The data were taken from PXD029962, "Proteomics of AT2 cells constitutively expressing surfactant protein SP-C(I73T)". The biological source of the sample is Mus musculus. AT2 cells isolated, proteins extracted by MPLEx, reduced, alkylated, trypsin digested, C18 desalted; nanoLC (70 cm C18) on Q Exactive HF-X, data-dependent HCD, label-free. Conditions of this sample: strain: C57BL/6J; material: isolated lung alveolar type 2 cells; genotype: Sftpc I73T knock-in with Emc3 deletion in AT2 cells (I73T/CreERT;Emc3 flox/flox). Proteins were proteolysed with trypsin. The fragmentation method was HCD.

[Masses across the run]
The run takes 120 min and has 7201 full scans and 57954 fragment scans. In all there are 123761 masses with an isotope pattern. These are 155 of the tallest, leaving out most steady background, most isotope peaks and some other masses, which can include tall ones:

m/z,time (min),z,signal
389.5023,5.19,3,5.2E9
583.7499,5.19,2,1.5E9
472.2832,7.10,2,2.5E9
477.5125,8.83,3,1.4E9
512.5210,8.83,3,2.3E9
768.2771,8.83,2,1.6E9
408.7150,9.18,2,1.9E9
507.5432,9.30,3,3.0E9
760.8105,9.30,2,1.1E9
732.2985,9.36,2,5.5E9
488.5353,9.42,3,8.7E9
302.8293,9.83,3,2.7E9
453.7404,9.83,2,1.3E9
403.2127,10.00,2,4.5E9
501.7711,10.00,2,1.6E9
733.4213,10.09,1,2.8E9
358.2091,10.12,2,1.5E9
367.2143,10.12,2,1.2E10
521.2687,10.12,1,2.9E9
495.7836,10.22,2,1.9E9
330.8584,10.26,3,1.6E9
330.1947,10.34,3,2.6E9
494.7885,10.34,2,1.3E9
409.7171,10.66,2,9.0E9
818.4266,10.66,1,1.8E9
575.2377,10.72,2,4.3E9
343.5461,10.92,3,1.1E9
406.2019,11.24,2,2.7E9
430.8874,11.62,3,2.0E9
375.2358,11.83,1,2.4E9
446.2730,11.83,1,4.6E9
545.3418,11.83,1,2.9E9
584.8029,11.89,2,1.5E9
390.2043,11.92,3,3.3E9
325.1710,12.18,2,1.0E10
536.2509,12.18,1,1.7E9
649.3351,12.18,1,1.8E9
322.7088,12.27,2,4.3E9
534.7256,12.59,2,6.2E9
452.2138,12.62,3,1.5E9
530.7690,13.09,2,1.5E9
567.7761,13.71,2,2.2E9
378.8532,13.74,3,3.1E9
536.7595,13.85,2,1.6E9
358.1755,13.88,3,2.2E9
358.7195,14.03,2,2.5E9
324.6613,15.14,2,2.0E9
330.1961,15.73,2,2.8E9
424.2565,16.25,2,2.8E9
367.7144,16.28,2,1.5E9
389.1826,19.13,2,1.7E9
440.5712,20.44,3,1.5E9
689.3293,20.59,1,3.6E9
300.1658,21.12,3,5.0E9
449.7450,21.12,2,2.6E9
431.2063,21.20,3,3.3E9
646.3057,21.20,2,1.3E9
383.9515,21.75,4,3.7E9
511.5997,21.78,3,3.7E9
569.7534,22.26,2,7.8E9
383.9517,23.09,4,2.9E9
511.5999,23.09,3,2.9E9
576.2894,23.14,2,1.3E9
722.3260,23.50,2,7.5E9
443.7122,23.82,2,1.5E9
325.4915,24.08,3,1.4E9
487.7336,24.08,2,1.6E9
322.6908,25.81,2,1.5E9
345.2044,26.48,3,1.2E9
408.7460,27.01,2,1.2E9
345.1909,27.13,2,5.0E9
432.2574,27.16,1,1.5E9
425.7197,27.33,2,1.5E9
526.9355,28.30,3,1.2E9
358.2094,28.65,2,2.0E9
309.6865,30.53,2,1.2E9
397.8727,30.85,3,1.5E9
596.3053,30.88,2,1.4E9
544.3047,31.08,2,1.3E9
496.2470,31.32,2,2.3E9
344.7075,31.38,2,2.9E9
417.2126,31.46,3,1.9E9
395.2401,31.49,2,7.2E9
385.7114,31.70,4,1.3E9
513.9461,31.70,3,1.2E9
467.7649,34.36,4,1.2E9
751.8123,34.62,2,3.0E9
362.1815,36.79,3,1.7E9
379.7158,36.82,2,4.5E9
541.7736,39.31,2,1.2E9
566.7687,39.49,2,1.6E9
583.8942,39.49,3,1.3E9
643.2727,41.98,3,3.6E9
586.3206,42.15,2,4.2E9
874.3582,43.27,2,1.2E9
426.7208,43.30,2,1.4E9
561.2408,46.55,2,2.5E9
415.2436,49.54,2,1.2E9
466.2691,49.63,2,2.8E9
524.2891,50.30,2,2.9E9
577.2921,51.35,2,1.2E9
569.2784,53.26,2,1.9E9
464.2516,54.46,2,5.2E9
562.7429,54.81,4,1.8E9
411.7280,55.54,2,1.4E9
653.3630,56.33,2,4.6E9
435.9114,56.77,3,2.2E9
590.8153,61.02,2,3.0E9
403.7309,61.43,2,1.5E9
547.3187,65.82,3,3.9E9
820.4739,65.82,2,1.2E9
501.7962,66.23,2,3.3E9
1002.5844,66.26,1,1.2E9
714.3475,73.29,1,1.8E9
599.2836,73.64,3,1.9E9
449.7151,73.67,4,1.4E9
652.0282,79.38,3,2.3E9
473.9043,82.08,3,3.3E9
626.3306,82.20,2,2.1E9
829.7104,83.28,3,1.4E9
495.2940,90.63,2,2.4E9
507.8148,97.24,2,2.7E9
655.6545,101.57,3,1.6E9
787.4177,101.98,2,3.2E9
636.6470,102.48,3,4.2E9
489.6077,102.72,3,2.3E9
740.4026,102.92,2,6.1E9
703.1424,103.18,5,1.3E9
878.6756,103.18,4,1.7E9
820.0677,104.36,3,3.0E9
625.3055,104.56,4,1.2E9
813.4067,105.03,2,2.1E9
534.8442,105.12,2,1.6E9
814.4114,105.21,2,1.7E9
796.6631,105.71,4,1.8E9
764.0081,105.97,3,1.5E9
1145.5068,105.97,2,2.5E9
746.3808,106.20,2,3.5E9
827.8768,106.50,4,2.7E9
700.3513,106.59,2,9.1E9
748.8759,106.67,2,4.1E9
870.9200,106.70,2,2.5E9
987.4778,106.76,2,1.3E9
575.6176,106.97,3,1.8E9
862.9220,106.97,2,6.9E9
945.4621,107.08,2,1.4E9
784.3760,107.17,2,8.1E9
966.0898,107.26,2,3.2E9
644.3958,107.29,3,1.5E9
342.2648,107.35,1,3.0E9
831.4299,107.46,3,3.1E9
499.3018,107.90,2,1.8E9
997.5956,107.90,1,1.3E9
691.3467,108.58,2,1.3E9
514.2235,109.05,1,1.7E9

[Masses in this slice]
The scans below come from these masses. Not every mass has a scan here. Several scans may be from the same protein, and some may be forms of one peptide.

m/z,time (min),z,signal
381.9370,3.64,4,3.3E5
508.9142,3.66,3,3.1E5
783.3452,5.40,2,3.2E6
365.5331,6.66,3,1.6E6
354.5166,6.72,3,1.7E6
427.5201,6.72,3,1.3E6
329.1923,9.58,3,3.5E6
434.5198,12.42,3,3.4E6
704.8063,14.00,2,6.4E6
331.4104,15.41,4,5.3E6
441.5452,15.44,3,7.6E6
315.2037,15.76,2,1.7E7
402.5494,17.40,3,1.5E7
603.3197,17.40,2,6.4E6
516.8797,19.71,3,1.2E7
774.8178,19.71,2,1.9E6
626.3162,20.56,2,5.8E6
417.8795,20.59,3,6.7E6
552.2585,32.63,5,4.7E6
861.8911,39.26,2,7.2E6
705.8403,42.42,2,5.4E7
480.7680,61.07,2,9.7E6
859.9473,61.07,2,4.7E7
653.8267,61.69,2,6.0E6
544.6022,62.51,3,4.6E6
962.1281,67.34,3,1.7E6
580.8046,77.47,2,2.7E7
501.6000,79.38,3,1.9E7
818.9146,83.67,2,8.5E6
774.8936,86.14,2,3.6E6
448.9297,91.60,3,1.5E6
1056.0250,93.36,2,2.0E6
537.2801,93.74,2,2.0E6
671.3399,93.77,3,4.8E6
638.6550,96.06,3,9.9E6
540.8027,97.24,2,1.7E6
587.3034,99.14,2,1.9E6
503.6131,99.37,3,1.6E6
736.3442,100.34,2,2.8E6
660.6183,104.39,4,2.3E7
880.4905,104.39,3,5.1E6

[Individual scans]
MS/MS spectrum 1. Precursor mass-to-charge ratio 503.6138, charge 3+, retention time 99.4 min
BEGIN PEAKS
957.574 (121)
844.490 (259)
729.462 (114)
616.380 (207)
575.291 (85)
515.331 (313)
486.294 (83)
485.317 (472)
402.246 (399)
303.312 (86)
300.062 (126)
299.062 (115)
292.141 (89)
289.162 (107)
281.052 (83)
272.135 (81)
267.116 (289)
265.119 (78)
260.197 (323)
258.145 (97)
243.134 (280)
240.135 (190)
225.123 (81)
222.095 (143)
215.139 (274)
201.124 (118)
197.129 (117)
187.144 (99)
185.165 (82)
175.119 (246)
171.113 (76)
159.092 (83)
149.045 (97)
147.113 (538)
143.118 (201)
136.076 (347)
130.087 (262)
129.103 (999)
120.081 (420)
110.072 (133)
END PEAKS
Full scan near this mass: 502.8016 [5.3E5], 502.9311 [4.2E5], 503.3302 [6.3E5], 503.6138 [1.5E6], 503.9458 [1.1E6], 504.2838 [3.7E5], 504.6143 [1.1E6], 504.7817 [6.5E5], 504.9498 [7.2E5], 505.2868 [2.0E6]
Identified fragments: imm. Y (136.08), y1 (175.12), a2 (267.12), y2-NH3 (272.14), y2 (289.16), y3 (402.25), y4 (515.33), y5 (616.38), y6 (729.46), y7 (844.49), y8 (957.57)
Best match: MYEKIDLTLLNR (firm)
Protein: Pre-mRNA-processing-splicing factor 8 (Prpf8, Q99PV0)

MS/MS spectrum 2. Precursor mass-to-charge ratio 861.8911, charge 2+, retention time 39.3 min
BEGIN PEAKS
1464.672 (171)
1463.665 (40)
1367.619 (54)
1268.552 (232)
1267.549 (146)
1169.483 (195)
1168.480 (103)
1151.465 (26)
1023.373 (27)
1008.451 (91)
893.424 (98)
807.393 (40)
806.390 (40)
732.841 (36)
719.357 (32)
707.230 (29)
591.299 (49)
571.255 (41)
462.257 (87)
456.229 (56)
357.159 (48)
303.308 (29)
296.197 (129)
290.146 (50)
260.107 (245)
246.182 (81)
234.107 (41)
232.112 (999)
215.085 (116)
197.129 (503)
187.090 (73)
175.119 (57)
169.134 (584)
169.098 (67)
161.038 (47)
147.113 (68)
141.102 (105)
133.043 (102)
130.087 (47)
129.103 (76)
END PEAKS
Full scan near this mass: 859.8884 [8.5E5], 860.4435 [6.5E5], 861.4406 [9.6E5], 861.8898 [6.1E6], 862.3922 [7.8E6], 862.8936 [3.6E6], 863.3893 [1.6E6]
Identified fragments: y1-H2O (129.10), y1-NH3 (130.09), a1 (133.04), y1 (147.11), int(VP-CO) (169.13), int(VP) (197.13), a2 (232.11), y2 (246.18), b2 (260.11), int(VPV) (296.20), b3 (357.16), b4 (456.23), y4 (462.26), int(PVVC[+57.0215]D) (571.26), y5 (591.30), y6 (719.36), y7 (806.39), y7 13C (807.39), y8 (893.42), y9 (1008.45), y10 (1168.48), y11 (1267.55), y13 (1463.67)
Best match: C[+57.0215]VPVVC[+57.0215]DSSQESEVK (firm)
Protein: Dehydrogenase/reductase SDR family member 1 (Dhrs1, Q99L04)

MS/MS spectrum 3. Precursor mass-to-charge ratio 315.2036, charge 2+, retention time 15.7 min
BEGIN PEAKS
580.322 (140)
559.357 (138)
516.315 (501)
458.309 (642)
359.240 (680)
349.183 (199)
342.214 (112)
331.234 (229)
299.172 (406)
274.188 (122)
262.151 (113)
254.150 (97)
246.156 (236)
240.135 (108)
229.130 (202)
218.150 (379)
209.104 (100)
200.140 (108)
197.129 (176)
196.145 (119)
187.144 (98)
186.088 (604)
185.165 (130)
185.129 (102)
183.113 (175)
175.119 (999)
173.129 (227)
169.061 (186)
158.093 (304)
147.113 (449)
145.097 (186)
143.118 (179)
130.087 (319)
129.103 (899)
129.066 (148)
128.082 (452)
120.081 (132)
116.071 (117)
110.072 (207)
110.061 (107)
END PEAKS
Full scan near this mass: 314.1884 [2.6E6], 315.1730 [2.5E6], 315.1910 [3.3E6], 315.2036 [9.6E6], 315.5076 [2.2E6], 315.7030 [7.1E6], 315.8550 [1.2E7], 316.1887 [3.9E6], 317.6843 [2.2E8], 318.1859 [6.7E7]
Identified fragments: nothing assigned
Best match: unidentified

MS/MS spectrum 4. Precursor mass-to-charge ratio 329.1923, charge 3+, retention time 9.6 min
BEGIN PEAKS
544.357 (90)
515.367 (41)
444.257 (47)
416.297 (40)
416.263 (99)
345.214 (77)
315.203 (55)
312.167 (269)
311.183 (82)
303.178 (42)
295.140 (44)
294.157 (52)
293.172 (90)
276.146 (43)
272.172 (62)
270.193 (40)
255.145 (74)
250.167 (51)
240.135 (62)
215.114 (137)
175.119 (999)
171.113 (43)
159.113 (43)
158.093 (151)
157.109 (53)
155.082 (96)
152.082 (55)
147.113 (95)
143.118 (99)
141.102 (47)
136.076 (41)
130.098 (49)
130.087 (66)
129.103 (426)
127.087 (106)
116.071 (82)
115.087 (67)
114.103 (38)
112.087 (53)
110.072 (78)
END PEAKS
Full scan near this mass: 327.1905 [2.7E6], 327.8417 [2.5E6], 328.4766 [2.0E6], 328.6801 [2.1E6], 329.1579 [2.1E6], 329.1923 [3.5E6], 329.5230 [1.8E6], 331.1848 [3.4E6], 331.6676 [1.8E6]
Identified fragments: imm. R-NH3 (112.09), b2-NH3^2+ (127.09), y1-H2O (157.11), y1-NH3 (158.09), y1 (175.12), b2 (270.19), y2 (303.18)
Best match: RLQGEVQR (good)
Protein: Vesicle-associated membrane protein-associated protein B (Vapb, Q9QY76)

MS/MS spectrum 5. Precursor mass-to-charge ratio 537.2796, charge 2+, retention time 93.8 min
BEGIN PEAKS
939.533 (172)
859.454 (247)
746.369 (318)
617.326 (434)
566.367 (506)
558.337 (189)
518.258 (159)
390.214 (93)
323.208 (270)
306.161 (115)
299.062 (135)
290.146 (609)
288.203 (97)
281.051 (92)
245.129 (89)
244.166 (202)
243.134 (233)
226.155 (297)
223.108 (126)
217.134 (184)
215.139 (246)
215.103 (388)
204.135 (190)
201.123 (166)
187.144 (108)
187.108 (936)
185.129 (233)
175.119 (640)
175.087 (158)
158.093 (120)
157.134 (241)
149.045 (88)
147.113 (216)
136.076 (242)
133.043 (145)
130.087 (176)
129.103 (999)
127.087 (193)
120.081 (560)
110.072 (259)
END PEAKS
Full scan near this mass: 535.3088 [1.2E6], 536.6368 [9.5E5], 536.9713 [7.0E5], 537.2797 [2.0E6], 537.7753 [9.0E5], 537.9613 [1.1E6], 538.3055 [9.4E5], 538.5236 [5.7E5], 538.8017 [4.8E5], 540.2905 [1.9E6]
Identified fragments: y1-NH3 (158.09), y1 (175.12), a2 (187.11), b2 (215.10), y2 (290.15), y4 (518.26), y5 (617.33), y6 (746.37), y7 (859.45)
Best match: DVLEVLDDR (firm)
Protein: Epidermal growth factor receptor kinase substrate 8-like protein 1 (Eps8l1, Q8R5F8)

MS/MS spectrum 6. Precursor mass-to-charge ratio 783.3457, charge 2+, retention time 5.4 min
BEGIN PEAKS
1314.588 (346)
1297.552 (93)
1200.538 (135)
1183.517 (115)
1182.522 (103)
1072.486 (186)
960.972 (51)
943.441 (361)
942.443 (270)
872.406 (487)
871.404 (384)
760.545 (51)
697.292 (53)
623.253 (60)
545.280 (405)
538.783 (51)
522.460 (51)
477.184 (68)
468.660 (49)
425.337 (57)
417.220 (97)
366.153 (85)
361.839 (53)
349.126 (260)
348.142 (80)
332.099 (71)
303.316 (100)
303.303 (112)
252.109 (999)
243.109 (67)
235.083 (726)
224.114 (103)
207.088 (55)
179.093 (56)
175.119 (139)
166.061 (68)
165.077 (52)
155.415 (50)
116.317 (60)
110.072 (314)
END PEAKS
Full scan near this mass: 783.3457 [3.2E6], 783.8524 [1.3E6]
Identified fragments: nothing assigned
Best match: none found

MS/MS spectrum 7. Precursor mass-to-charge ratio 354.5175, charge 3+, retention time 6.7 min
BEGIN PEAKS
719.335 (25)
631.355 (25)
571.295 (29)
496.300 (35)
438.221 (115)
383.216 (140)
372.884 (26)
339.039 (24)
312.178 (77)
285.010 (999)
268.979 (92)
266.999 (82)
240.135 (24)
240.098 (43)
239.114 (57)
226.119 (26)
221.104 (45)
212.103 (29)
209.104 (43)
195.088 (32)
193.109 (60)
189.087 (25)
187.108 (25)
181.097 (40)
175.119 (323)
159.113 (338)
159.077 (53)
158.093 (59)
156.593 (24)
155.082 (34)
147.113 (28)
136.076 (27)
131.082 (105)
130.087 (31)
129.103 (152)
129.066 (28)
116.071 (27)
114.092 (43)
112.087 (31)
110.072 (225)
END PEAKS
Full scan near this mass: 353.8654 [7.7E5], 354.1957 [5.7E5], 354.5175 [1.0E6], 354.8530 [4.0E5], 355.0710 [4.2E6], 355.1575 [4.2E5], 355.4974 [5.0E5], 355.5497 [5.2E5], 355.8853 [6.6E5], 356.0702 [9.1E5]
Identified fragments: imm. R-NH3 (112.09), y1-NH3 (158.09), a2 (159.11), y1 (175.12), b2 (187.11), y7^2+ (438.22), y4-NH3 (571.30)
Best match: SVSAEQERR (good)
Protein: TBC1 domain family member 17 (Tbc1d17, Q8BYH7)

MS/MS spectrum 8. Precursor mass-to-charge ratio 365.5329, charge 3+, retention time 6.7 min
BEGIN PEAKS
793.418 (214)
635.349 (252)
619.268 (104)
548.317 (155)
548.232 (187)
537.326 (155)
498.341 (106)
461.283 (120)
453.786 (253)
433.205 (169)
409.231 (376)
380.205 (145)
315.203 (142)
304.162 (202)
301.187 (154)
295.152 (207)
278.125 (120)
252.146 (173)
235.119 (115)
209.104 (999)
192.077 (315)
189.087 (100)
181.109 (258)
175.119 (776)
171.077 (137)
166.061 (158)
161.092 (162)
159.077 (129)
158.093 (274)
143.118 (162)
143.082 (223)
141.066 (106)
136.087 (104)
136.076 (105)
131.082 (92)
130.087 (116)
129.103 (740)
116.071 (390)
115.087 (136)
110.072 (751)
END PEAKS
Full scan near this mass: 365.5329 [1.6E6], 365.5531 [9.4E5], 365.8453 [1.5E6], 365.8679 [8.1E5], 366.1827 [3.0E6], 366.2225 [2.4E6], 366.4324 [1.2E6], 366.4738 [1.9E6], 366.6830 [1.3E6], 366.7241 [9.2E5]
Identified fragments: y1-NH3 (158.09), y1 (175.12), y4 (461.28), y5 (548.32), y6 (635.35), y8 (793.42)
Best match: ISTGTSSSAKR (firm)
Protein: Cytospin-A (Specc1l, Q2KN98)
Probable co-eluting peptide: KHGGPADEER, charge 3, m/z 365.84; its peaks: y2 (304.16), b4 (380.21), y3 (433.21), y4 (548.23), y5 (619.27)

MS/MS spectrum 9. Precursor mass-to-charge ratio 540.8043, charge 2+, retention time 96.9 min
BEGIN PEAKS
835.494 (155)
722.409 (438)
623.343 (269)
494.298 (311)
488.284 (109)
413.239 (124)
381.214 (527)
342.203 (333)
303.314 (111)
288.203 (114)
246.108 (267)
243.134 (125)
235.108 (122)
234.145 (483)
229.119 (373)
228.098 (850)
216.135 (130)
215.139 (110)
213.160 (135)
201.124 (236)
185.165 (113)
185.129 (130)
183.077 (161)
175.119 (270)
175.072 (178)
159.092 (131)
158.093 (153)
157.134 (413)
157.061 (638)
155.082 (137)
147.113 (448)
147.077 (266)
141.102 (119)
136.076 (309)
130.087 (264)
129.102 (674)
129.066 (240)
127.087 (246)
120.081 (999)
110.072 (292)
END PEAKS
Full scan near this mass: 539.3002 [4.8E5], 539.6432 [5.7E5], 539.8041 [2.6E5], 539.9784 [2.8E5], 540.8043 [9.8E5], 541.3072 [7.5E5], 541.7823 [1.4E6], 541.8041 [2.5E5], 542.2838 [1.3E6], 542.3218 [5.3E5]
Identified fragments: imm. F (120.08), y1-H2O (129.10), y1-NH3 (130.09), a2 (147.08), y1 (147.11), b2-H2O (157.06), int(AI-CO) (157.13), b2 (175.07), int(AI) (185.13), int(IV-CO) (185.17), int(VE-CO) (201.12), int(IV) (213.16), int(EI-CO) (215.14), y2-H2O (216.14), b3-H2O (228.10), int(VE) (229.12), y2 (234.15), int(FS) (235.11), int(EI) (243.13), b3 (246.11), int(IVE) (342.20), y3 (381.21), int(AIVE) (413.24), y9-H2O^2+ (488.28), y4 (494.30), y5 (623.34), y6 (722.41), y7 (835.49)
Best match: SSAIVEIFSK (firm)
Protein: LIM domain and actin-binding protein 1 (Lima1, Q9ERG0)

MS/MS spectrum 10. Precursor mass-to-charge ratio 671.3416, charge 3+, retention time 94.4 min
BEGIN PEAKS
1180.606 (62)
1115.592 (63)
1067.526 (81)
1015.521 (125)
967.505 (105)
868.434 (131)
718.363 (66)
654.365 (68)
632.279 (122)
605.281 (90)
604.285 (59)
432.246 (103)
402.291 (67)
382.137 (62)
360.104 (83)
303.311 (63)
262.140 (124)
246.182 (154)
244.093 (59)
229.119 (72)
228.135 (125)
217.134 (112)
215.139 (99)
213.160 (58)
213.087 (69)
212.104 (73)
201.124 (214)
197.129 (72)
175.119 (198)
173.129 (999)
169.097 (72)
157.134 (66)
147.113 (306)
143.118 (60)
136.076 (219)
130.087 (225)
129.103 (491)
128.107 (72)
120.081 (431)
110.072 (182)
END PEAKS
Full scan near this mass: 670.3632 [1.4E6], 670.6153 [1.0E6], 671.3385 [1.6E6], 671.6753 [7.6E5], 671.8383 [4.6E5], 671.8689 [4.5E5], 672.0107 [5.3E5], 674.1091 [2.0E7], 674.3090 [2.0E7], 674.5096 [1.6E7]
Identified fragments: imm. H (110.07), y1-H2O (129.10), y1-NH3 (130.09), imm. Y (136.08), y1 (147.11), a2 (173.13), b2 (201.12), int(VI) (213.16), int(LD) (229.12), y2 (246.18), int(DED) (360.10), int(DEH) (382.14), y5 (605.28), y6 (718.36), y9 (1067.53), y10 (1180.61)
Best match: SLLDEHHISYVIDEDVK (good)
Protein: Cytospin-A (Specc1l, Q2KN98)

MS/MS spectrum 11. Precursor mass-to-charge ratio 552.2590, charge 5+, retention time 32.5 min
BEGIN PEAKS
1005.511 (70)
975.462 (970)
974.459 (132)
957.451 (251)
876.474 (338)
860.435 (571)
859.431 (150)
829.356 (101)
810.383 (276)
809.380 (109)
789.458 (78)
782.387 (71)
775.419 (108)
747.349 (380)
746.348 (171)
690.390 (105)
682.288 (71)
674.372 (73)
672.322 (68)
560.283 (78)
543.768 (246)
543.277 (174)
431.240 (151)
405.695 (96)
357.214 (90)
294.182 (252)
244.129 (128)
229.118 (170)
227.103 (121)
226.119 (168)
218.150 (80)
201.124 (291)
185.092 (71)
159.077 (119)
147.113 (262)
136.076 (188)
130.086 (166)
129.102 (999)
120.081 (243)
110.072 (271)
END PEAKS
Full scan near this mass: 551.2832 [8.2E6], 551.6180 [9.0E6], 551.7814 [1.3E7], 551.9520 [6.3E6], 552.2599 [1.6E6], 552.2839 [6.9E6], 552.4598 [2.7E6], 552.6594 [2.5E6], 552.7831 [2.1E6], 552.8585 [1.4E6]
Identified fragments: imm. H (110.07), y1-H2O (129.10), y1-NH3 (130.09), y1 (147.11), b2 (159.08), y6 (690.39), y7 (789.46)
Best match: TGQGEDPSSDELDKEQHDVTNATRK (tentative)
Protein: E3 UFM1-protein ligase 1 (Ufl1, Q8CCJ3), if the peptide is right

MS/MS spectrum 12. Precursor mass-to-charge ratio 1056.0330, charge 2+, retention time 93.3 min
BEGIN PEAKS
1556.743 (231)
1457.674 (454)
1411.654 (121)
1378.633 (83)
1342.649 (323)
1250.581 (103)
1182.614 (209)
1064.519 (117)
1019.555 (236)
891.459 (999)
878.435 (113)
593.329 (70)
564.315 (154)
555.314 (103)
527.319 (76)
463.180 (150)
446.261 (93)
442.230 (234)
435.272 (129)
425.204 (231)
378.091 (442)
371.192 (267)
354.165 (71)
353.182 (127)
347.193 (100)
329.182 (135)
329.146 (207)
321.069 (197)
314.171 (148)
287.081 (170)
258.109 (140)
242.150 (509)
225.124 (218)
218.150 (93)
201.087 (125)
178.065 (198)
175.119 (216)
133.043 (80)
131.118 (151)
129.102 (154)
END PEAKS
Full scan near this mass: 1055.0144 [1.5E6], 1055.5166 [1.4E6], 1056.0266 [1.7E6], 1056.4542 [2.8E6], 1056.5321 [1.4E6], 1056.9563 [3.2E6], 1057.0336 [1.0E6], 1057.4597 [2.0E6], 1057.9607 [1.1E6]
Identified fragments: imm. C(cam) (133.04), y1 (175.12), int(EA) (201.09), b2-NH3 (225.12), b2 (242.15), int(QE) (258.11), int(EAL) (314.17), int(QEA) (329.15), b3-H2O (353.18), b3-NH3 (354.17), b3 (371.19), b4-NH3 (425.20), y3 (435.27), b4 (442.23), a5 (527.32), b5 (555.31), y4 (564.32), y7 (891.46), y8 (1019.56), y9 (1182.61), y10 (1342.65), y11 (1457.67), y12 (1556.74)
Best match: LQEALVDC[+57.0215]YKPTEEFIR (firm)
Protein: Protein phosphatase 1 regulatory subunit 14C (Ppp1r14c, Q8R4S0)

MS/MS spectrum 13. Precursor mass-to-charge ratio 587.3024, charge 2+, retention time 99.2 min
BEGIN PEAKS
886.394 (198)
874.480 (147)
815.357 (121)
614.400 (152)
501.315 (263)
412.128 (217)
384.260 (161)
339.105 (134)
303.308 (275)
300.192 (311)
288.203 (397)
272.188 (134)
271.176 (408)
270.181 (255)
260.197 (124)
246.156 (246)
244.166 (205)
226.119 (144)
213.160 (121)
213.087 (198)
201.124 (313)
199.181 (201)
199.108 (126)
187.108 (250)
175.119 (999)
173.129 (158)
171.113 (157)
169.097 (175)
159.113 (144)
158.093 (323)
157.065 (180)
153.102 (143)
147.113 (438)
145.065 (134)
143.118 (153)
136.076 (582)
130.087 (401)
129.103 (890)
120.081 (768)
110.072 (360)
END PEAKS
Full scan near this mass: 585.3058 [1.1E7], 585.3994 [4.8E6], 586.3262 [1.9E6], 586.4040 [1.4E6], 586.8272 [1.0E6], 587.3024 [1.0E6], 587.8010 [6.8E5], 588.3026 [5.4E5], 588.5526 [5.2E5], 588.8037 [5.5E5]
Identified fragments: y1-NH3 (158.09), y1 (175.12), y2-NH3 (271.18), y2 (288.20), b3-NH3 (412.13), y5 (501.32), y6 (614.40), b7 (815.36), y8 (874.48), b8 (886.39)
Best match: C[+39.9949]REMLAAALR (tentative)
Protein: Transcription elongation factor A protein 1 (Tcea1, P10711), if the peptide is right

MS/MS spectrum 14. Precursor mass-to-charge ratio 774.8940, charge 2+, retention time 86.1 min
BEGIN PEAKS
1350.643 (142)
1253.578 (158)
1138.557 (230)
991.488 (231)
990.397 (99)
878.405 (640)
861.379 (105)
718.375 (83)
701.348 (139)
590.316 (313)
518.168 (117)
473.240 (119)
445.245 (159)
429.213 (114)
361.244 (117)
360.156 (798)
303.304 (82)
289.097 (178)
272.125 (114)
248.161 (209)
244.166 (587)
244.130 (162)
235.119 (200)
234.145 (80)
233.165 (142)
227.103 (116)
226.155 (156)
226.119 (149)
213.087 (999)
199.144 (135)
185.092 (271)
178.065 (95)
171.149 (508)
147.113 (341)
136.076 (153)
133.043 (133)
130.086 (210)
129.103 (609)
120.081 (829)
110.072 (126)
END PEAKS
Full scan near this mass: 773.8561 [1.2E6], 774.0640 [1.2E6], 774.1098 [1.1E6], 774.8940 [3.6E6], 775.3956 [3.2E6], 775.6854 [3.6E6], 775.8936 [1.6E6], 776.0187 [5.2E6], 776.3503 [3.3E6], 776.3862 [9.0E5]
Identified fragments: imm. F (120.08), y1-H2O (129.10), y1-NH3 (130.09), imm. C(cam) (133.04), y1 (147.11), a2 (171.15), int(PD-CO) (185.09), b2 (199.14), int(PD) (213.09), y2 (248.16), int(C[+57.0215]Q) (289.10), int(PDF) (360.16), y3 (361.24), int(PDFI) (473.24), y6 (590.32), y7-NH3 (701.35), y7 (718.38), y8-NH3 (861.38), y8 (878.41), y9 (991.49), y10 (1138.56), y11 (1253.58), y12 (1350.64)
Best match: VVPDFIC[+57.0215]QGGDITK (firm)
Protein: E3 SUMO-protein ligase RanBP2 (Ranbp2, Q9ERU9)

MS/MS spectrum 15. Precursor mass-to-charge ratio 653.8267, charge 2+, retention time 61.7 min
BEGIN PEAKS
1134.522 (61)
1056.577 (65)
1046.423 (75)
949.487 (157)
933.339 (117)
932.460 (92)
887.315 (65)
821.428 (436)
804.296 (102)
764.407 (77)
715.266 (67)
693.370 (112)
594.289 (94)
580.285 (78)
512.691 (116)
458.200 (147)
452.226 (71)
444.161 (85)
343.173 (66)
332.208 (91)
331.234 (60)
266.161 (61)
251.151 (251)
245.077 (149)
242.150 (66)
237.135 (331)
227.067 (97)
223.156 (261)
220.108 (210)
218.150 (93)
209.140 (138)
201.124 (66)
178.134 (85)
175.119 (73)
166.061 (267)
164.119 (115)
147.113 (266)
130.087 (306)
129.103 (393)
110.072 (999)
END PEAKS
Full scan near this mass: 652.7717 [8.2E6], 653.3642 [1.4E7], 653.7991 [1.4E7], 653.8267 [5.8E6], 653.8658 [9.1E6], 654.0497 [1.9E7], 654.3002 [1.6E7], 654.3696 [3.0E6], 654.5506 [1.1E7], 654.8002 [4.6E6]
Identified fragments: y1 (175.12), b2-H2O (227.07), int(GAL) (242.15), b2 (245.08), y3 (452.23), y4 (580.29), y5 (693.37), y6 (764.41), y7 (821.43), y8-NH3 (932.46), y8 (949.49)
Best match: EDIQGALQNYR (firm)
Protein: Epidermal growth factor receptor kinase substrate 8-like protein 1 (Eps8l1, Q8R5F8)

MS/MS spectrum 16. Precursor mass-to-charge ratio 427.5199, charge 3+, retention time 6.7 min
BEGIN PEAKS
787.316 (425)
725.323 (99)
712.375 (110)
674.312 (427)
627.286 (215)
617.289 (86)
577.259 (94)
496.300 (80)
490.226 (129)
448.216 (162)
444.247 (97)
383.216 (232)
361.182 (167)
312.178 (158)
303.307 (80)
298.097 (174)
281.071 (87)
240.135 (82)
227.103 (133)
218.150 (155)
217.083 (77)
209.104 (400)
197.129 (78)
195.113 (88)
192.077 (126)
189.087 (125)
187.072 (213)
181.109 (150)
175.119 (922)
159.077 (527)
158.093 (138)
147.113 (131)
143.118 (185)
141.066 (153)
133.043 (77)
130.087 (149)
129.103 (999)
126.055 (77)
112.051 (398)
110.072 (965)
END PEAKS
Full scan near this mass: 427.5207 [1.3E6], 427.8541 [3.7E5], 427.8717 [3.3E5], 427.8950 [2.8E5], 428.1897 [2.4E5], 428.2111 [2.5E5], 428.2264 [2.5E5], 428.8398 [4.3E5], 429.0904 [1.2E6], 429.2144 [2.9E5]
Identified fragments: imm. H (110.07), imm. C(cam) (133.04), y1-NH3 (158.09), a2 (159.08), y1 (175.12), int(AH-CO) (181.11), b2 (187.07), int(AH) (209.10), int(HC[+57.0215]) (298.10), y3 (361.18), y4 (490.23), y5 (627.29), y6 (787.32)
Best match: DAVAHC[+57.0215]HEADR (firm)
Protein: E3 SUMO-protein ligase RanBP2 (Ranbp2, Q9ERU9)

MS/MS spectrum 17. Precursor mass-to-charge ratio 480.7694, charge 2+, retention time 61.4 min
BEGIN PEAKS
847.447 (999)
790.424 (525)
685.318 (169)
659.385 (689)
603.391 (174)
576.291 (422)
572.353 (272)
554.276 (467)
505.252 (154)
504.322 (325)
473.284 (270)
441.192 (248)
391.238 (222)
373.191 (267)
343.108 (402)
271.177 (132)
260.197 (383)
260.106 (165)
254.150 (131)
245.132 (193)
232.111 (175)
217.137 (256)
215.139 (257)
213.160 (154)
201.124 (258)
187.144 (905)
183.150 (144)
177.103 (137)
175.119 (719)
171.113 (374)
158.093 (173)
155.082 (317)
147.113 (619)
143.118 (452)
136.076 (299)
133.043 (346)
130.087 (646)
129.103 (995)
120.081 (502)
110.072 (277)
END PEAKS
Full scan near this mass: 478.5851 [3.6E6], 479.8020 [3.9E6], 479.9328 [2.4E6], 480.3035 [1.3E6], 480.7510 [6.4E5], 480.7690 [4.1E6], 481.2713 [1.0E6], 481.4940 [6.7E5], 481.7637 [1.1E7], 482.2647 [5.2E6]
Identified fragments: a2 (143.12), y1-NH3 (158.09), b2 (171.11), y1 (175.12), y2-NH3 (271.18), y4 (473.28), y5 (572.35), y6 (659.39), y7 (790.42), y8 (847.45)
Best match: IGMSVNALR (firm)
Protein: Transcription elongation factor A protein 1 (Tcea1, P10711)

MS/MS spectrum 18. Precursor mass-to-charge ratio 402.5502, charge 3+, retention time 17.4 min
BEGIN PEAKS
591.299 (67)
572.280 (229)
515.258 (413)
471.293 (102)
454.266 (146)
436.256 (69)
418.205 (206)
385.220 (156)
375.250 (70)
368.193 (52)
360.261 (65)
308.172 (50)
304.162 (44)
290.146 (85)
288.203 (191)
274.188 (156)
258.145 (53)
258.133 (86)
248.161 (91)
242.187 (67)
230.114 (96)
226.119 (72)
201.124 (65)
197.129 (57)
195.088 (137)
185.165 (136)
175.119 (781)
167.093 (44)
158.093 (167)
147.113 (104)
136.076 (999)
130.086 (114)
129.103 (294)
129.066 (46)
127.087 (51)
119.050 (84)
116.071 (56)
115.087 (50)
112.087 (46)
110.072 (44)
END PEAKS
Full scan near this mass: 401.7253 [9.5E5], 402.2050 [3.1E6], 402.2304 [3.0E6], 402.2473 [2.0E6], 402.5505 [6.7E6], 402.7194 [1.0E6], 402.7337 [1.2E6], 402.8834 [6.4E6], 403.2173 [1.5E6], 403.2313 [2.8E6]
Identified fragments: imm. R-NH3 (112.09), imm. Y (136.08), y1-NH3 (158.09), y1 (175.12), int(PQ) (226.12), int(TQ) (230.11), b2 (242.19), y4^2+ (258.13), y2 (290.15), y3 (418.21), b4-NH3 (454.27), b4 (471.29), y4 (515.26), y5 (572.28)
Best match: KLTQYGPQDR (firm)
Protein: Calcium-activated chloride channel regulator 1 (Clca1, Q9D7Z6)

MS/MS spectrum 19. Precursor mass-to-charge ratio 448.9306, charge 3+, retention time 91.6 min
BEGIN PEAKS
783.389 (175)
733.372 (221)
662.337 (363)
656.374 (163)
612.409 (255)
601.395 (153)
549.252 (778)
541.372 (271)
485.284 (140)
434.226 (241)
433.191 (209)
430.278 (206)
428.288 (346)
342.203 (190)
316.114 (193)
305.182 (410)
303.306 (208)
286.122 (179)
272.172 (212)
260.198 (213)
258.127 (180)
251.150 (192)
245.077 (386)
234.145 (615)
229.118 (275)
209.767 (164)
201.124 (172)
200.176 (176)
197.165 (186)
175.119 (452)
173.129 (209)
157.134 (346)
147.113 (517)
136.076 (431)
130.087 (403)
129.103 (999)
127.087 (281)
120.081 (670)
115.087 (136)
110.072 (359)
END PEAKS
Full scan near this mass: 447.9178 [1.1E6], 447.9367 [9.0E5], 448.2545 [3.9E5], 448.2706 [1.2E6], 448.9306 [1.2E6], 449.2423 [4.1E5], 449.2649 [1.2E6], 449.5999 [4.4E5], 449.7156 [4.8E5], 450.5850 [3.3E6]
Identified fragments: y1-H2O (129.10), y1-NH3 (130.09), y1 (147.11), a2 (200.18), y2 (234.15), y3 (305.18), int(DEA) (316.11), b4 (428.29), y4 (434.23), b5 (541.37), y5 (549.25), b6 (612.41), y6 (662.34), y7 (733.37)
Best match: KVSILAAIDEASK (firm)
Protein: Apolipoprotein A-I (APOA1, P15497, Bos taurus), a common contaminant

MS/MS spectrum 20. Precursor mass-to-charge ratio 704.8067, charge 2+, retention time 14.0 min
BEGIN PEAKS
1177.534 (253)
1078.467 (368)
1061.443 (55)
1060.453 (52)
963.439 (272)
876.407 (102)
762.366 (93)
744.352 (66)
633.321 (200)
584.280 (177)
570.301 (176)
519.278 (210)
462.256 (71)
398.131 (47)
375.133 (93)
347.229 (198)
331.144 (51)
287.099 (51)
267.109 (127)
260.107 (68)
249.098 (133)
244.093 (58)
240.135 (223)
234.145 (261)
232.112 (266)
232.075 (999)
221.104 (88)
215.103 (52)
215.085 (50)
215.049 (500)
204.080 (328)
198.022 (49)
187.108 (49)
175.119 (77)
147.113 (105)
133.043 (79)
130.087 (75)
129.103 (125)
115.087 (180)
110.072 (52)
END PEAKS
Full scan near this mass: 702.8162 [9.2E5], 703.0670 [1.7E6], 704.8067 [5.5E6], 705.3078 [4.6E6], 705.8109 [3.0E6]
Identified fragments: y1-H2O (129.10), y1-NH3 (130.09), imm. C(cam) (133.04), y1 (147.11), int(VD-CO) (187.11), a2 (204.08), int(VD) (215.10), b2 (232.08), int(C[+57.0215]V-CO) (232.11), y2 (234.15), int(NE) (244.09), int(C[+57.0215]V) (260.11), int(NGD) (287.10), b3 (331.14), y3 (347.23), int(C[+57.0215]VD) (375.13), y4 (462.26), y5 (519.28), y6 (633.32), y7-H2O (744.35), y7 (762.37), y8 (876.41), y9 (963.44), y10-H2O (1060.45), y10-NH3 (1061.44), y10 (1078.47), y11 (1177.53)
Best match: AC[+57.0215]VDSNENGDLSK (firm)
Protein: Tripeptidyl-peptidase 2 (Tpp2, Q64514)

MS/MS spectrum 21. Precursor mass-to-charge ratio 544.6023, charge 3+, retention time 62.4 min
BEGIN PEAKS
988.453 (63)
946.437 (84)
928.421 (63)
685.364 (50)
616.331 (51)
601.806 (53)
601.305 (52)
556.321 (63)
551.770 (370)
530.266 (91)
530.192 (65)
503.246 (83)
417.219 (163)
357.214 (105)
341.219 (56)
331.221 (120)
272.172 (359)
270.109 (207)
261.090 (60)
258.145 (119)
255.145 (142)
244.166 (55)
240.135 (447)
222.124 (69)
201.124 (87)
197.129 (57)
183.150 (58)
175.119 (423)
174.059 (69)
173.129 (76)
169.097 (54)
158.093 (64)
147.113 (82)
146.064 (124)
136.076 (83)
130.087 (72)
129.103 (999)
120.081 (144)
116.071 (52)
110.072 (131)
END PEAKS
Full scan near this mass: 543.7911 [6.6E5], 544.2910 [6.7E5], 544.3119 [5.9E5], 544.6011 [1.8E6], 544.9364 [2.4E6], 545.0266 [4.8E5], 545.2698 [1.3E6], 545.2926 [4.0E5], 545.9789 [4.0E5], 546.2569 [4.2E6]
Identified fragments: a1 (146.06), y1-NH3 (158.09), b1 (174.06), y1 (175.12), y3-NH3^2+ (222.12), int(PGD) (270.11), y2 (331.22), int(EKV) (357.21), y6^2+ (417.22), y8^2+ (503.25), int(PGDME) (530.19), b4 (530.27), y9^2+ (551.77), y4-NH3 (556.32), y10^2+ (601.31), y10^2+ 13C (601.81), y5-NH3 (685.36), y8-NH3 (988.45)
Best match: [+42.0106]-MEKVPGDMEIERR (firm)
Protein: Cytoglobin (Cygb, Q9CX80)

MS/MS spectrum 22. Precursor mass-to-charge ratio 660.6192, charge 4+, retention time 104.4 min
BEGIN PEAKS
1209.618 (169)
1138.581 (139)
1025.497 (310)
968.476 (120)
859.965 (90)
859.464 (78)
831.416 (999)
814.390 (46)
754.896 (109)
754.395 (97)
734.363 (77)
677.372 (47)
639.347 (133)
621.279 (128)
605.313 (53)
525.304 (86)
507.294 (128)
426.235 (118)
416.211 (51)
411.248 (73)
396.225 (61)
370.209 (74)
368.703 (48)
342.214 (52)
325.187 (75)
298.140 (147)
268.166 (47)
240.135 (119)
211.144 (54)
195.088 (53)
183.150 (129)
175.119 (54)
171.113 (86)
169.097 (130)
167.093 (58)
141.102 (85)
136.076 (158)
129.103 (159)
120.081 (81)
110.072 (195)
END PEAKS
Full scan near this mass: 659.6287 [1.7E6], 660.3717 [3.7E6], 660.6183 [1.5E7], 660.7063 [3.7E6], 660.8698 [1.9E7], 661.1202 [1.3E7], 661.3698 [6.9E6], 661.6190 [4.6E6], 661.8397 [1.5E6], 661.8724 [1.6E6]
Identified fragments: imm. H (110.07), int(PA-CO) (141.10), int(GH-CO) (167.09), int(PA) (169.10), b2 (171.11), y1 (175.12), int(IP-CO) (183.15), int(GH) (195.09), int(IP) (211.14), int(GIP) (268.17), int(PAE) (298.14), int(NPL) (325.19), int(KVN) (342.21), int(PLGGA) (396.23), y8^2+ (416.21), int(PAEK) (426.24), int(PAEKV) (525.30), y12^2+ (605.31), y6 (621.28), int(PAEKVN) (639.35), y7 (734.36), y16^2+ (754.40), y16^2+ 13C (754.90), y8-NH3 (814.39), y8 (831.42), y18^2+ (859.46), y18^2+ 13C (859.97), y9 (968.48), y10 (1025.50), y11 (1138.58), y12 (1209.62)
Best match: LGIPAEKVNPLGGAIALGHPLGC[+57.0215]TGAR (good)
Protein: 3-ketoacyl-CoA thiolase A, peroxisomal (Acaa1a, Q921H8) (or a close relative)

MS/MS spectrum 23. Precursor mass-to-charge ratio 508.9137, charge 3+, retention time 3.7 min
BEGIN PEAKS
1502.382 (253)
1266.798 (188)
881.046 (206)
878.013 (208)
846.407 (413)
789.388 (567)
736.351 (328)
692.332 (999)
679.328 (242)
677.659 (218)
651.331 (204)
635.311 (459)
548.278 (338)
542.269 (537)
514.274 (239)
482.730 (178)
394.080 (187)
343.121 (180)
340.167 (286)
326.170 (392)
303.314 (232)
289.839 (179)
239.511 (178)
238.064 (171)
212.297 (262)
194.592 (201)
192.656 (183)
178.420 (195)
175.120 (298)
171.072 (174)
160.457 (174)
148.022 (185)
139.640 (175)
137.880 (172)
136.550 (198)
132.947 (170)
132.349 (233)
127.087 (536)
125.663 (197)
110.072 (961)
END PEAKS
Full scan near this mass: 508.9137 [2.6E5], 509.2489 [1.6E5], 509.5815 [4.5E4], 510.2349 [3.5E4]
Identified fragments: imm. H (110.07), y1 (175.12), b6^2+ (340.17), a5 (514.27), b5 (542.27), y5 (548.28), y6 (635.31), a6 (651.33), b6 (679.33), y7 (692.33), b7 (736.35), y8 (789.39), y9 (846.41)
Best match: AREQGHGPGSSSQAR (firm)
Protein: Insulin-like growth factor 2 mRNA-binding protein 2 (Igf2bp2, Q5SF07)

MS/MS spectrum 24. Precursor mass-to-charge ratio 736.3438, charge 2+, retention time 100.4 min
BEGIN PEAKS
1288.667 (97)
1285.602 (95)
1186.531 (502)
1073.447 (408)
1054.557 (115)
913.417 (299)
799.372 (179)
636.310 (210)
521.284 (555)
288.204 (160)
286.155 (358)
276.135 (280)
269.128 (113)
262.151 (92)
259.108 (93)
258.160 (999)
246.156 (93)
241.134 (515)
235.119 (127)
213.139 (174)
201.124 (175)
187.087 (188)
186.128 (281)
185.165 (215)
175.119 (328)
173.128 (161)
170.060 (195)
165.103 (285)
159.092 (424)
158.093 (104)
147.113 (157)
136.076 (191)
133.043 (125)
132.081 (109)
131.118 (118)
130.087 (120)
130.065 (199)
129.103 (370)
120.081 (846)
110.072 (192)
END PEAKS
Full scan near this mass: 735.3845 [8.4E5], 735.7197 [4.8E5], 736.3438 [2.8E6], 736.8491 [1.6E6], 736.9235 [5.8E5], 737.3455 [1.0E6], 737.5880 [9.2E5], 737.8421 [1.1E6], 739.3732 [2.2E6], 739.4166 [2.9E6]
Identified fragments: imm. F (120.08), imm. C(cam) (133.04), imm. Y (136.08), y1-NH3 (158.09), imm. W (159.09), y1 (175.12), y2 (246.16), a2 (258.16), int(FQ) (276.14), b2 (286.16), y4 (521.28), y5 (636.31), y6 (799.37), y7 (913.42), y8 (1073.45), y9 (1186.53), y10 (1285.60)
Best match: WVLC[+57.0215]NYDFQAR (firm)
Protein: Epidermal growth factor receptor kinase substrate 8-like protein 1 (Eps8l1, Q8R5F8)

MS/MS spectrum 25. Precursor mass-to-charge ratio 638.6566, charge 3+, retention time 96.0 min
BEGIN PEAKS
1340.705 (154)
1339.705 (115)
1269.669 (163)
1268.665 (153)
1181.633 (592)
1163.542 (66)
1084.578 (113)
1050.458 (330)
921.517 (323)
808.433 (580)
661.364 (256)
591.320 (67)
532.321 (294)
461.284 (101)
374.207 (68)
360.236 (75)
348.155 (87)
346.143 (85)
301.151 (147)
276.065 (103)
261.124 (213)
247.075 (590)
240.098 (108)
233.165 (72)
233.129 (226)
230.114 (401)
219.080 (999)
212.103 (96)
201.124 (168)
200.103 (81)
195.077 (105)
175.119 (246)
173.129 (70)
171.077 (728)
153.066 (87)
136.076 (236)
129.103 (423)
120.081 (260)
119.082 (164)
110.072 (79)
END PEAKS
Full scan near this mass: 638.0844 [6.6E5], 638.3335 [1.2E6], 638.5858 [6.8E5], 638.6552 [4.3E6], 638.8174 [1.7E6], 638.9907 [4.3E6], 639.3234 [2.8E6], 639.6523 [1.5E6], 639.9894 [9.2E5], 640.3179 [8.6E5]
Identified fragments: imm. F (120.08), imm. Y (136.08), int(VT-CO) (173.13), y1 (175.12), int(QA) (200.10), int(VT) (201.12), int(TQ-H2O) (212.10), a2 (219.08), int(TQ) (230.11), int(PY-CO) (233.13), b2 (247.08), int(PY) (261.12), int(TQA) (301.15), b3 (346.14), int(SPY) (348.16), y3 (360.24), int(PYL) (374.21), y4 (461.28), y5 (532.32), y10^2+ (591.32), y6 (661.36), y7 (808.43), y8 (921.52), y9 (1084.58), y10 (1181.63), y11 (1268.67), y11 13C (1269.67), y12 (1339.71), y12 13C (1340.71)
Best match: DMVTQASPYLFEATGKR (firm)
Protein: Calcium-activated chloride channel regulator 1 (Clca1, Q9D7Z6)

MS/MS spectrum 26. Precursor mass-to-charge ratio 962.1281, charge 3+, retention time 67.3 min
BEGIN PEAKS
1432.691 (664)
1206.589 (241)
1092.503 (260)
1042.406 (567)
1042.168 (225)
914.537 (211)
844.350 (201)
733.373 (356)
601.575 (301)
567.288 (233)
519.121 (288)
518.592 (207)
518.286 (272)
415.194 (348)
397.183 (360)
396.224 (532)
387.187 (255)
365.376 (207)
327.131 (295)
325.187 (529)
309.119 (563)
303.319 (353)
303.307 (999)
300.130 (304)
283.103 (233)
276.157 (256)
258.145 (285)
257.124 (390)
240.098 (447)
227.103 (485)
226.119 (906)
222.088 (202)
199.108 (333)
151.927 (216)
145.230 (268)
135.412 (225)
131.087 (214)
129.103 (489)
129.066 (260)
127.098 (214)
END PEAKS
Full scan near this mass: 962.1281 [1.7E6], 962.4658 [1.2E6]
Identified fragments: y1-H2O (129.10), b2-NH3 (240.10), b2 (257.12), y2-H2O (258.15), y2 (276.16), int(PQV) (325.19), b3-NH3 (327.13), y3-H2O (387.19), int(APQV) (396.22), b4-H2O (397.18), b4 (415.19), y4 (518.29), y6 (733.37), y9 (1092.50)
Best match: QQSAPQVAVN[+0.9840]GQQDPELETESQLEEK with an M+1 precursor (tentative); alternatively QQSAPQVAVNGQQDPELETESQLEEK with an M+2 precursor (speculative)
The 1 Da shift has two readings: isotope or deamidation.
Protein: Epidermal growth factor receptor kinase substrate 8-like protein 1 (Eps8l1, Q8R5F8), if the peptide is right

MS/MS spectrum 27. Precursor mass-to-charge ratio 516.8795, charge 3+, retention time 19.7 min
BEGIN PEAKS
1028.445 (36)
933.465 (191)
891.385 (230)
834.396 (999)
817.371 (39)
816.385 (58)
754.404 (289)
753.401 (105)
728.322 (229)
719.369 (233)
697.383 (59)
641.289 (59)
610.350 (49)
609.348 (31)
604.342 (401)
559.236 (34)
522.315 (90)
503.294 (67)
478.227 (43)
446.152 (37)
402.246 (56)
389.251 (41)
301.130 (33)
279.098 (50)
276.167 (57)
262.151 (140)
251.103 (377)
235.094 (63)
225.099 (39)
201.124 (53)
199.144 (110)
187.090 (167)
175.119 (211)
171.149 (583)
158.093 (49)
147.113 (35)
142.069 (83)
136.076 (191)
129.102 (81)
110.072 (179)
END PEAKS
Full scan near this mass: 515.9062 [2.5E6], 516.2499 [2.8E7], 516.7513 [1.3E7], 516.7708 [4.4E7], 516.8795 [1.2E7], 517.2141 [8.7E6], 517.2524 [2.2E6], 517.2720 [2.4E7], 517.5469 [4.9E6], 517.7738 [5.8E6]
Identified fragments: imm. H (110.07), imm. Y (136.08), y1-NH3 (158.09), y1 (175.12), a2 (235.09), y2 (262.15), y4 (478.23), y5 (641.29), y6 (728.32), y7 (891.39), y8 (1028.45)
Best match: MMNGSHYSYSESR (firm)
Protein: Parkinson disease protein 7 homolog (Park7, Q99LX0)
Probable co-eluting peptide: VVDDTNITR, charge 2, m/z 516.77; its peaks: b2 (199.14), y2 (276.17), y3 (389.25), y4 (503.29), y5 (604.34), y6 (719.37), y7 (834.40), y8 (933.47)

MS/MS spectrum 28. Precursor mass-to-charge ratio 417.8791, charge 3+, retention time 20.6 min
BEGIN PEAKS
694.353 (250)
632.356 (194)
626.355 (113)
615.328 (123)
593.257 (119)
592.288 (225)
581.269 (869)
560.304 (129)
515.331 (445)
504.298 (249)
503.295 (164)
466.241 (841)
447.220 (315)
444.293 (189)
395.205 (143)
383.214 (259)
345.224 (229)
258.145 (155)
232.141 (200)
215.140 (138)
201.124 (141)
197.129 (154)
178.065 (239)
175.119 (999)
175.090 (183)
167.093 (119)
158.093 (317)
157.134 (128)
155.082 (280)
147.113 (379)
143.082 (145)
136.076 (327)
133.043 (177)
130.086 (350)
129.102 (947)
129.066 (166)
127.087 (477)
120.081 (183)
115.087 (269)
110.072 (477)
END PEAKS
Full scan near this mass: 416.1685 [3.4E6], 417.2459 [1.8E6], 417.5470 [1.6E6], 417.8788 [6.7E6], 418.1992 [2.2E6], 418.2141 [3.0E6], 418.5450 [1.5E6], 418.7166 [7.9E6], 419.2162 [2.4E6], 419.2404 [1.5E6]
Identified fragments: y1-H2O (129.10), y1-NH3 (130.09), imm. Y (136.08), y1 (147.11), y2-NH3 (258.15), y4 (447.22), y5 (560.30), b5 (593.26)
Best match: KGDEYVIN[+0.9840]GQK (good); alternatively KGDEYVINGQ[+0.9840]K (speculative)
The site of the modification is ambiguous.
Protein: Medium-chain specific acyl-CoA dehydrogenase, mitochondrial (Acadm, P45952)

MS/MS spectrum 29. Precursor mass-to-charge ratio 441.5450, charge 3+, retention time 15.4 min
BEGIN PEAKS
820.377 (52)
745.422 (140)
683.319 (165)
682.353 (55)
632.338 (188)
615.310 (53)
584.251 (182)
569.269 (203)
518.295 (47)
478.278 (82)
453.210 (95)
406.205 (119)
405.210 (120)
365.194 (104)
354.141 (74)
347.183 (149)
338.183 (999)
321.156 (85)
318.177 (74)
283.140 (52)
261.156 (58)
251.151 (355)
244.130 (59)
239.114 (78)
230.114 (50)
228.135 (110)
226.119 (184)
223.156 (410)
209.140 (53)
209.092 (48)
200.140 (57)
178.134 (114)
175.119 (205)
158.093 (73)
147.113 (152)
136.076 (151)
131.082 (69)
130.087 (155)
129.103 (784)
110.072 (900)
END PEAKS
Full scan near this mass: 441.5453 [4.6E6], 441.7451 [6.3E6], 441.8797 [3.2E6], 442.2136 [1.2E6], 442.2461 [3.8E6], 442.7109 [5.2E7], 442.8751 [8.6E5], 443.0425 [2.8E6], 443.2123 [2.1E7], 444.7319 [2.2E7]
Identified fragments: imm. H (110.07), a2 (131.08), imm. Y (136.08), y1-NH3 (158.09), y1 (175.12), int(TH) (239.11), int(KD) (244.13), y2-NH3 (321.16), y2 (338.18), int(DTH) (354.14), y3 (453.21), y4 (584.25), y5 (683.32), y6 (820.38)
Best match: ASKDTHVMDYR (firm)
Protein: Proteasome activator complex subunit 2 (Psme2, P97372)
Probable co-eluting peptide: HLNLSGNK, charge 2, m/z 441.75; its peaks: y1 (147.11), b2 (251.15), y2 (261.16), y3 (318.18), b3 (365.19), y4 (405.21), b4 (478.28), y5 (518.30), y6 (632.34), y7 (745.42)

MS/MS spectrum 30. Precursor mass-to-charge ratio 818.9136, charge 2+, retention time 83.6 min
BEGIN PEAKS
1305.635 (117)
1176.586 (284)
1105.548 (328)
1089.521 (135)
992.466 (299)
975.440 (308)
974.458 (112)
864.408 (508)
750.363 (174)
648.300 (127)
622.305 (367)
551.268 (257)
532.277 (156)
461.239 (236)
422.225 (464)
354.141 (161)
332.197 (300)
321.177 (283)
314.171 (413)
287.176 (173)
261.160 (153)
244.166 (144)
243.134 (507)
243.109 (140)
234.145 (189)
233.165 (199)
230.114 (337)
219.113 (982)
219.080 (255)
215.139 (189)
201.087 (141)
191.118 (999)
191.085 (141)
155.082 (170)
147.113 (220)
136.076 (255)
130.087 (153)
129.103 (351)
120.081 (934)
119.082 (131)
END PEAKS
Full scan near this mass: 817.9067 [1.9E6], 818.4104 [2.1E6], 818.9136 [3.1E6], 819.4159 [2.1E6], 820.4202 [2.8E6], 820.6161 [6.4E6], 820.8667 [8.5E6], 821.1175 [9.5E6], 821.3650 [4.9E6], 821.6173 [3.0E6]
Identified fragments: imm. F (120.08), y1-H2O (129.10), y1-NH3 (130.09), y1 (147.11), a2 (191.12), int(EA) (201.09), int(LE-CO) (215.14), b2 (219.11), int(FL-CO) (233.17), y2 (234.15), int(QN) (243.11), int(LE) (243.13), int(FL) (261.16), int(LEA) (314.17), y3 (321.18), b3 (332.20), y4 (422.23), b4 (461.24), b5 (532.28), y5 (551.27), y6 (622.31), y7 (750.36), y8 (864.41), y9-H2O (974.46), y9-NH3 (975.44), y9 (992.47), y10 (1105.55), y11 (1176.59), y12 (1305.64)
Best match: AFLEALQNQAETSSK (firm)
Protein: Heat shock protein 75 kDa, mitochondrial (Trap1, Q9CQN1)

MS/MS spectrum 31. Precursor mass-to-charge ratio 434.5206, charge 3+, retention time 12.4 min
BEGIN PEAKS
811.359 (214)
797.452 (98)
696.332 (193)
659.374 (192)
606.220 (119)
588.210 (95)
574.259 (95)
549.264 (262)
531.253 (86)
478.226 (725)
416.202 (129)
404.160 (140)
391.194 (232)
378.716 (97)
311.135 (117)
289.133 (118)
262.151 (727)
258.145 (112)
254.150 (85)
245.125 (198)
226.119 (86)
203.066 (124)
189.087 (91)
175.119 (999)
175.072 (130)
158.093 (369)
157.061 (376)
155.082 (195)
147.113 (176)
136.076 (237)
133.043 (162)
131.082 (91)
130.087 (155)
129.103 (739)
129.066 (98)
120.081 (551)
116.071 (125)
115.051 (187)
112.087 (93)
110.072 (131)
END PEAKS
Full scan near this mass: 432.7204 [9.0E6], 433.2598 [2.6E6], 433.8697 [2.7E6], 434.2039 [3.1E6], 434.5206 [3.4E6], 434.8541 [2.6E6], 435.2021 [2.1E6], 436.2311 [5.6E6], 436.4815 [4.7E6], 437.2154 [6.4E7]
Identified fragments: imm. R-NH3 (112.09), imm. F (120.08), imm. C(cam) (133.04), y1-NH3 (158.09), a2 (175.07), y1 (175.12), b2 (203.07), y2-NH3 (245.13), y2 (262.15), int(C[+57.0215]K) (289.13), y3 (391.19), int(DC[+57.0215]K) (404.16), y4 (478.23), y5-H2O (531.25), y5 (549.26), b5-H2O (588.21), b5 (606.22), y6 (696.33), y7 (811.36)
Best match: SDC[+57.0215]KDFASESR (firm)
Protein: Heat shock protein 75 kDa, mitochondrial (Trap1, Q9CQN1)

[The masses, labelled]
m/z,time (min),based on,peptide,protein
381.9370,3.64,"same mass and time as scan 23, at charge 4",AREQGHGPGSSSQAR,Igf2bp2
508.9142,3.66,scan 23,AREQGHGPGSSSQAR,Igf2bp2
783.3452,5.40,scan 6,unassigned,-
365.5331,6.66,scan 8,ISTGTSSSAKR,Specc1l
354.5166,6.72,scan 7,SVSAEQERR,Tbc1d17
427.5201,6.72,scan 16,DAVAHC[+57.0215]HEADR,Ranbp2
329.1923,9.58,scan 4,RLQGEVQR,Vapb
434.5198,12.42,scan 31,SDC[+57.0215]KDFASESR,Trap1
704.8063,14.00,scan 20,AC[+57.0215]VDSNENGDLSK,Tpp2
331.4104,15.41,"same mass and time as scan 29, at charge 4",ASKDTHVMDYR,Psme2
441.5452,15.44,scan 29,ASKDTHVMDYR,Psme2
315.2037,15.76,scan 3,unassigned,-
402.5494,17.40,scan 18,KLTQYGPQDR,Clca1
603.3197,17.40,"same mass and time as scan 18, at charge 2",KLTQYGPQDR,Clca1
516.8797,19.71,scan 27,MMNGSHYSYSESR,Park7
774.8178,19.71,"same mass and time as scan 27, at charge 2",MMNGSHYSYSESR,Park7
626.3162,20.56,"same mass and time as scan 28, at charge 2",KGDEYVIN[+0.9840]GQK (site uncertain),Acadm
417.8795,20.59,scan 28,KGDEYVIN[+0.9840]GQK (site uncertain),Acadm
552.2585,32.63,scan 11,TGQGEDPSSDELDKEQHDVTNATRK (uncertain),"Ufl1, if the peptide is right"
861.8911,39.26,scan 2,C[+57.0215]VPVVC[+57.0215]DSSQESEVK,Dhrs1
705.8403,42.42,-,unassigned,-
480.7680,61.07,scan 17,IGMSVNALR,Tcea1
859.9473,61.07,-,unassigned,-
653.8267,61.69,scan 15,EDIQGALQNYR,Eps8l1
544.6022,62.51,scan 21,[+42.0106]-MEKVPGDMEIERR,Cygb
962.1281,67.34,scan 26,QQSAPQVAVN[+0.9840]GQQDPELETESQLEEK with an M+1 precursor (only a guess),"Eps8l1, if the peptide is right"
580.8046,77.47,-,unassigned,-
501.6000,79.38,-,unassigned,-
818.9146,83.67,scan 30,AFLEALQNQAETSSK,Trap1
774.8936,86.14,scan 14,VVPDFIC[+57.0215]QGGDITK,Ranbp2
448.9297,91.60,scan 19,KVSILAAIDEASK,"APOA1 of Bos taurus, a contaminant"
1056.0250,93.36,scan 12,LQEALVDC[+57.0215]YKPTEEFIR,Ppp1r14c
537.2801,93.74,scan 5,DVLEVLDDR,Eps8l1
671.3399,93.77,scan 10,SLLDEHHISYVIDEDVK,Specc1l
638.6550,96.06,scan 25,DMVTQASPYLFEATGKR,Clca1
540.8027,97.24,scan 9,SSAIVEIFSK,Lima1
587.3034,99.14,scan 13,C[+39.9949]REMLAAALR (only a guess),"Tcea1, if the peptide is right"
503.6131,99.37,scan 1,MYEKIDLTLLNR,Prpf8
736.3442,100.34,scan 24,WVLC[+57.0215]NYDFQAR,Eps8l1
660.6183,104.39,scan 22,LGIPAEKVNPLGGAIALGHPLGC[+57.0215]TGAR,Acaa1a (or a close relative)
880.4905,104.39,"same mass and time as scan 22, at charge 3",LGIPAEKVNPLGGAIALGHPLGC[+57.0215]TGAR,Acaa1a (or a close relative)

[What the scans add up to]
- Scans 5, 15 and 24: 3 peptides of Epidermal growth factor receptor kinase substrate 8-like protein 1 (Eps8l1, Q8R5F8). These scans cover residues 149-159, 481-491 and 502-510 of its 716 residues. Scan 26 may belong here too.
- Scans 8 and 10: 2 peptides of Cytospin-A (Specc1l, Q2KN98). These scans cover residues 100-110 and 469-485 of its 1118 residues.
- Scans 14 and 16: 2 peptides of E3 SUMO-protein ligase RanBP2 (Ranbp2, Q9ERU9). These scans cover residues 183-193 and 2945-2958 of its 3053 residues.
- Scans 18 and 25: 2 peptides of Calcium-activated chloride channel regulator 1 (Clca1, Q9D7Z6). These scans cover residues 55-71 and 143-152 of its 913 residues.
- Scans 30 and 31: 2 peptides of Heat shock protein 75 kDa, mitochondrial (Trap1, Q9CQN1). These scans cover residues 184-198 and 261-271 of its 706 residues.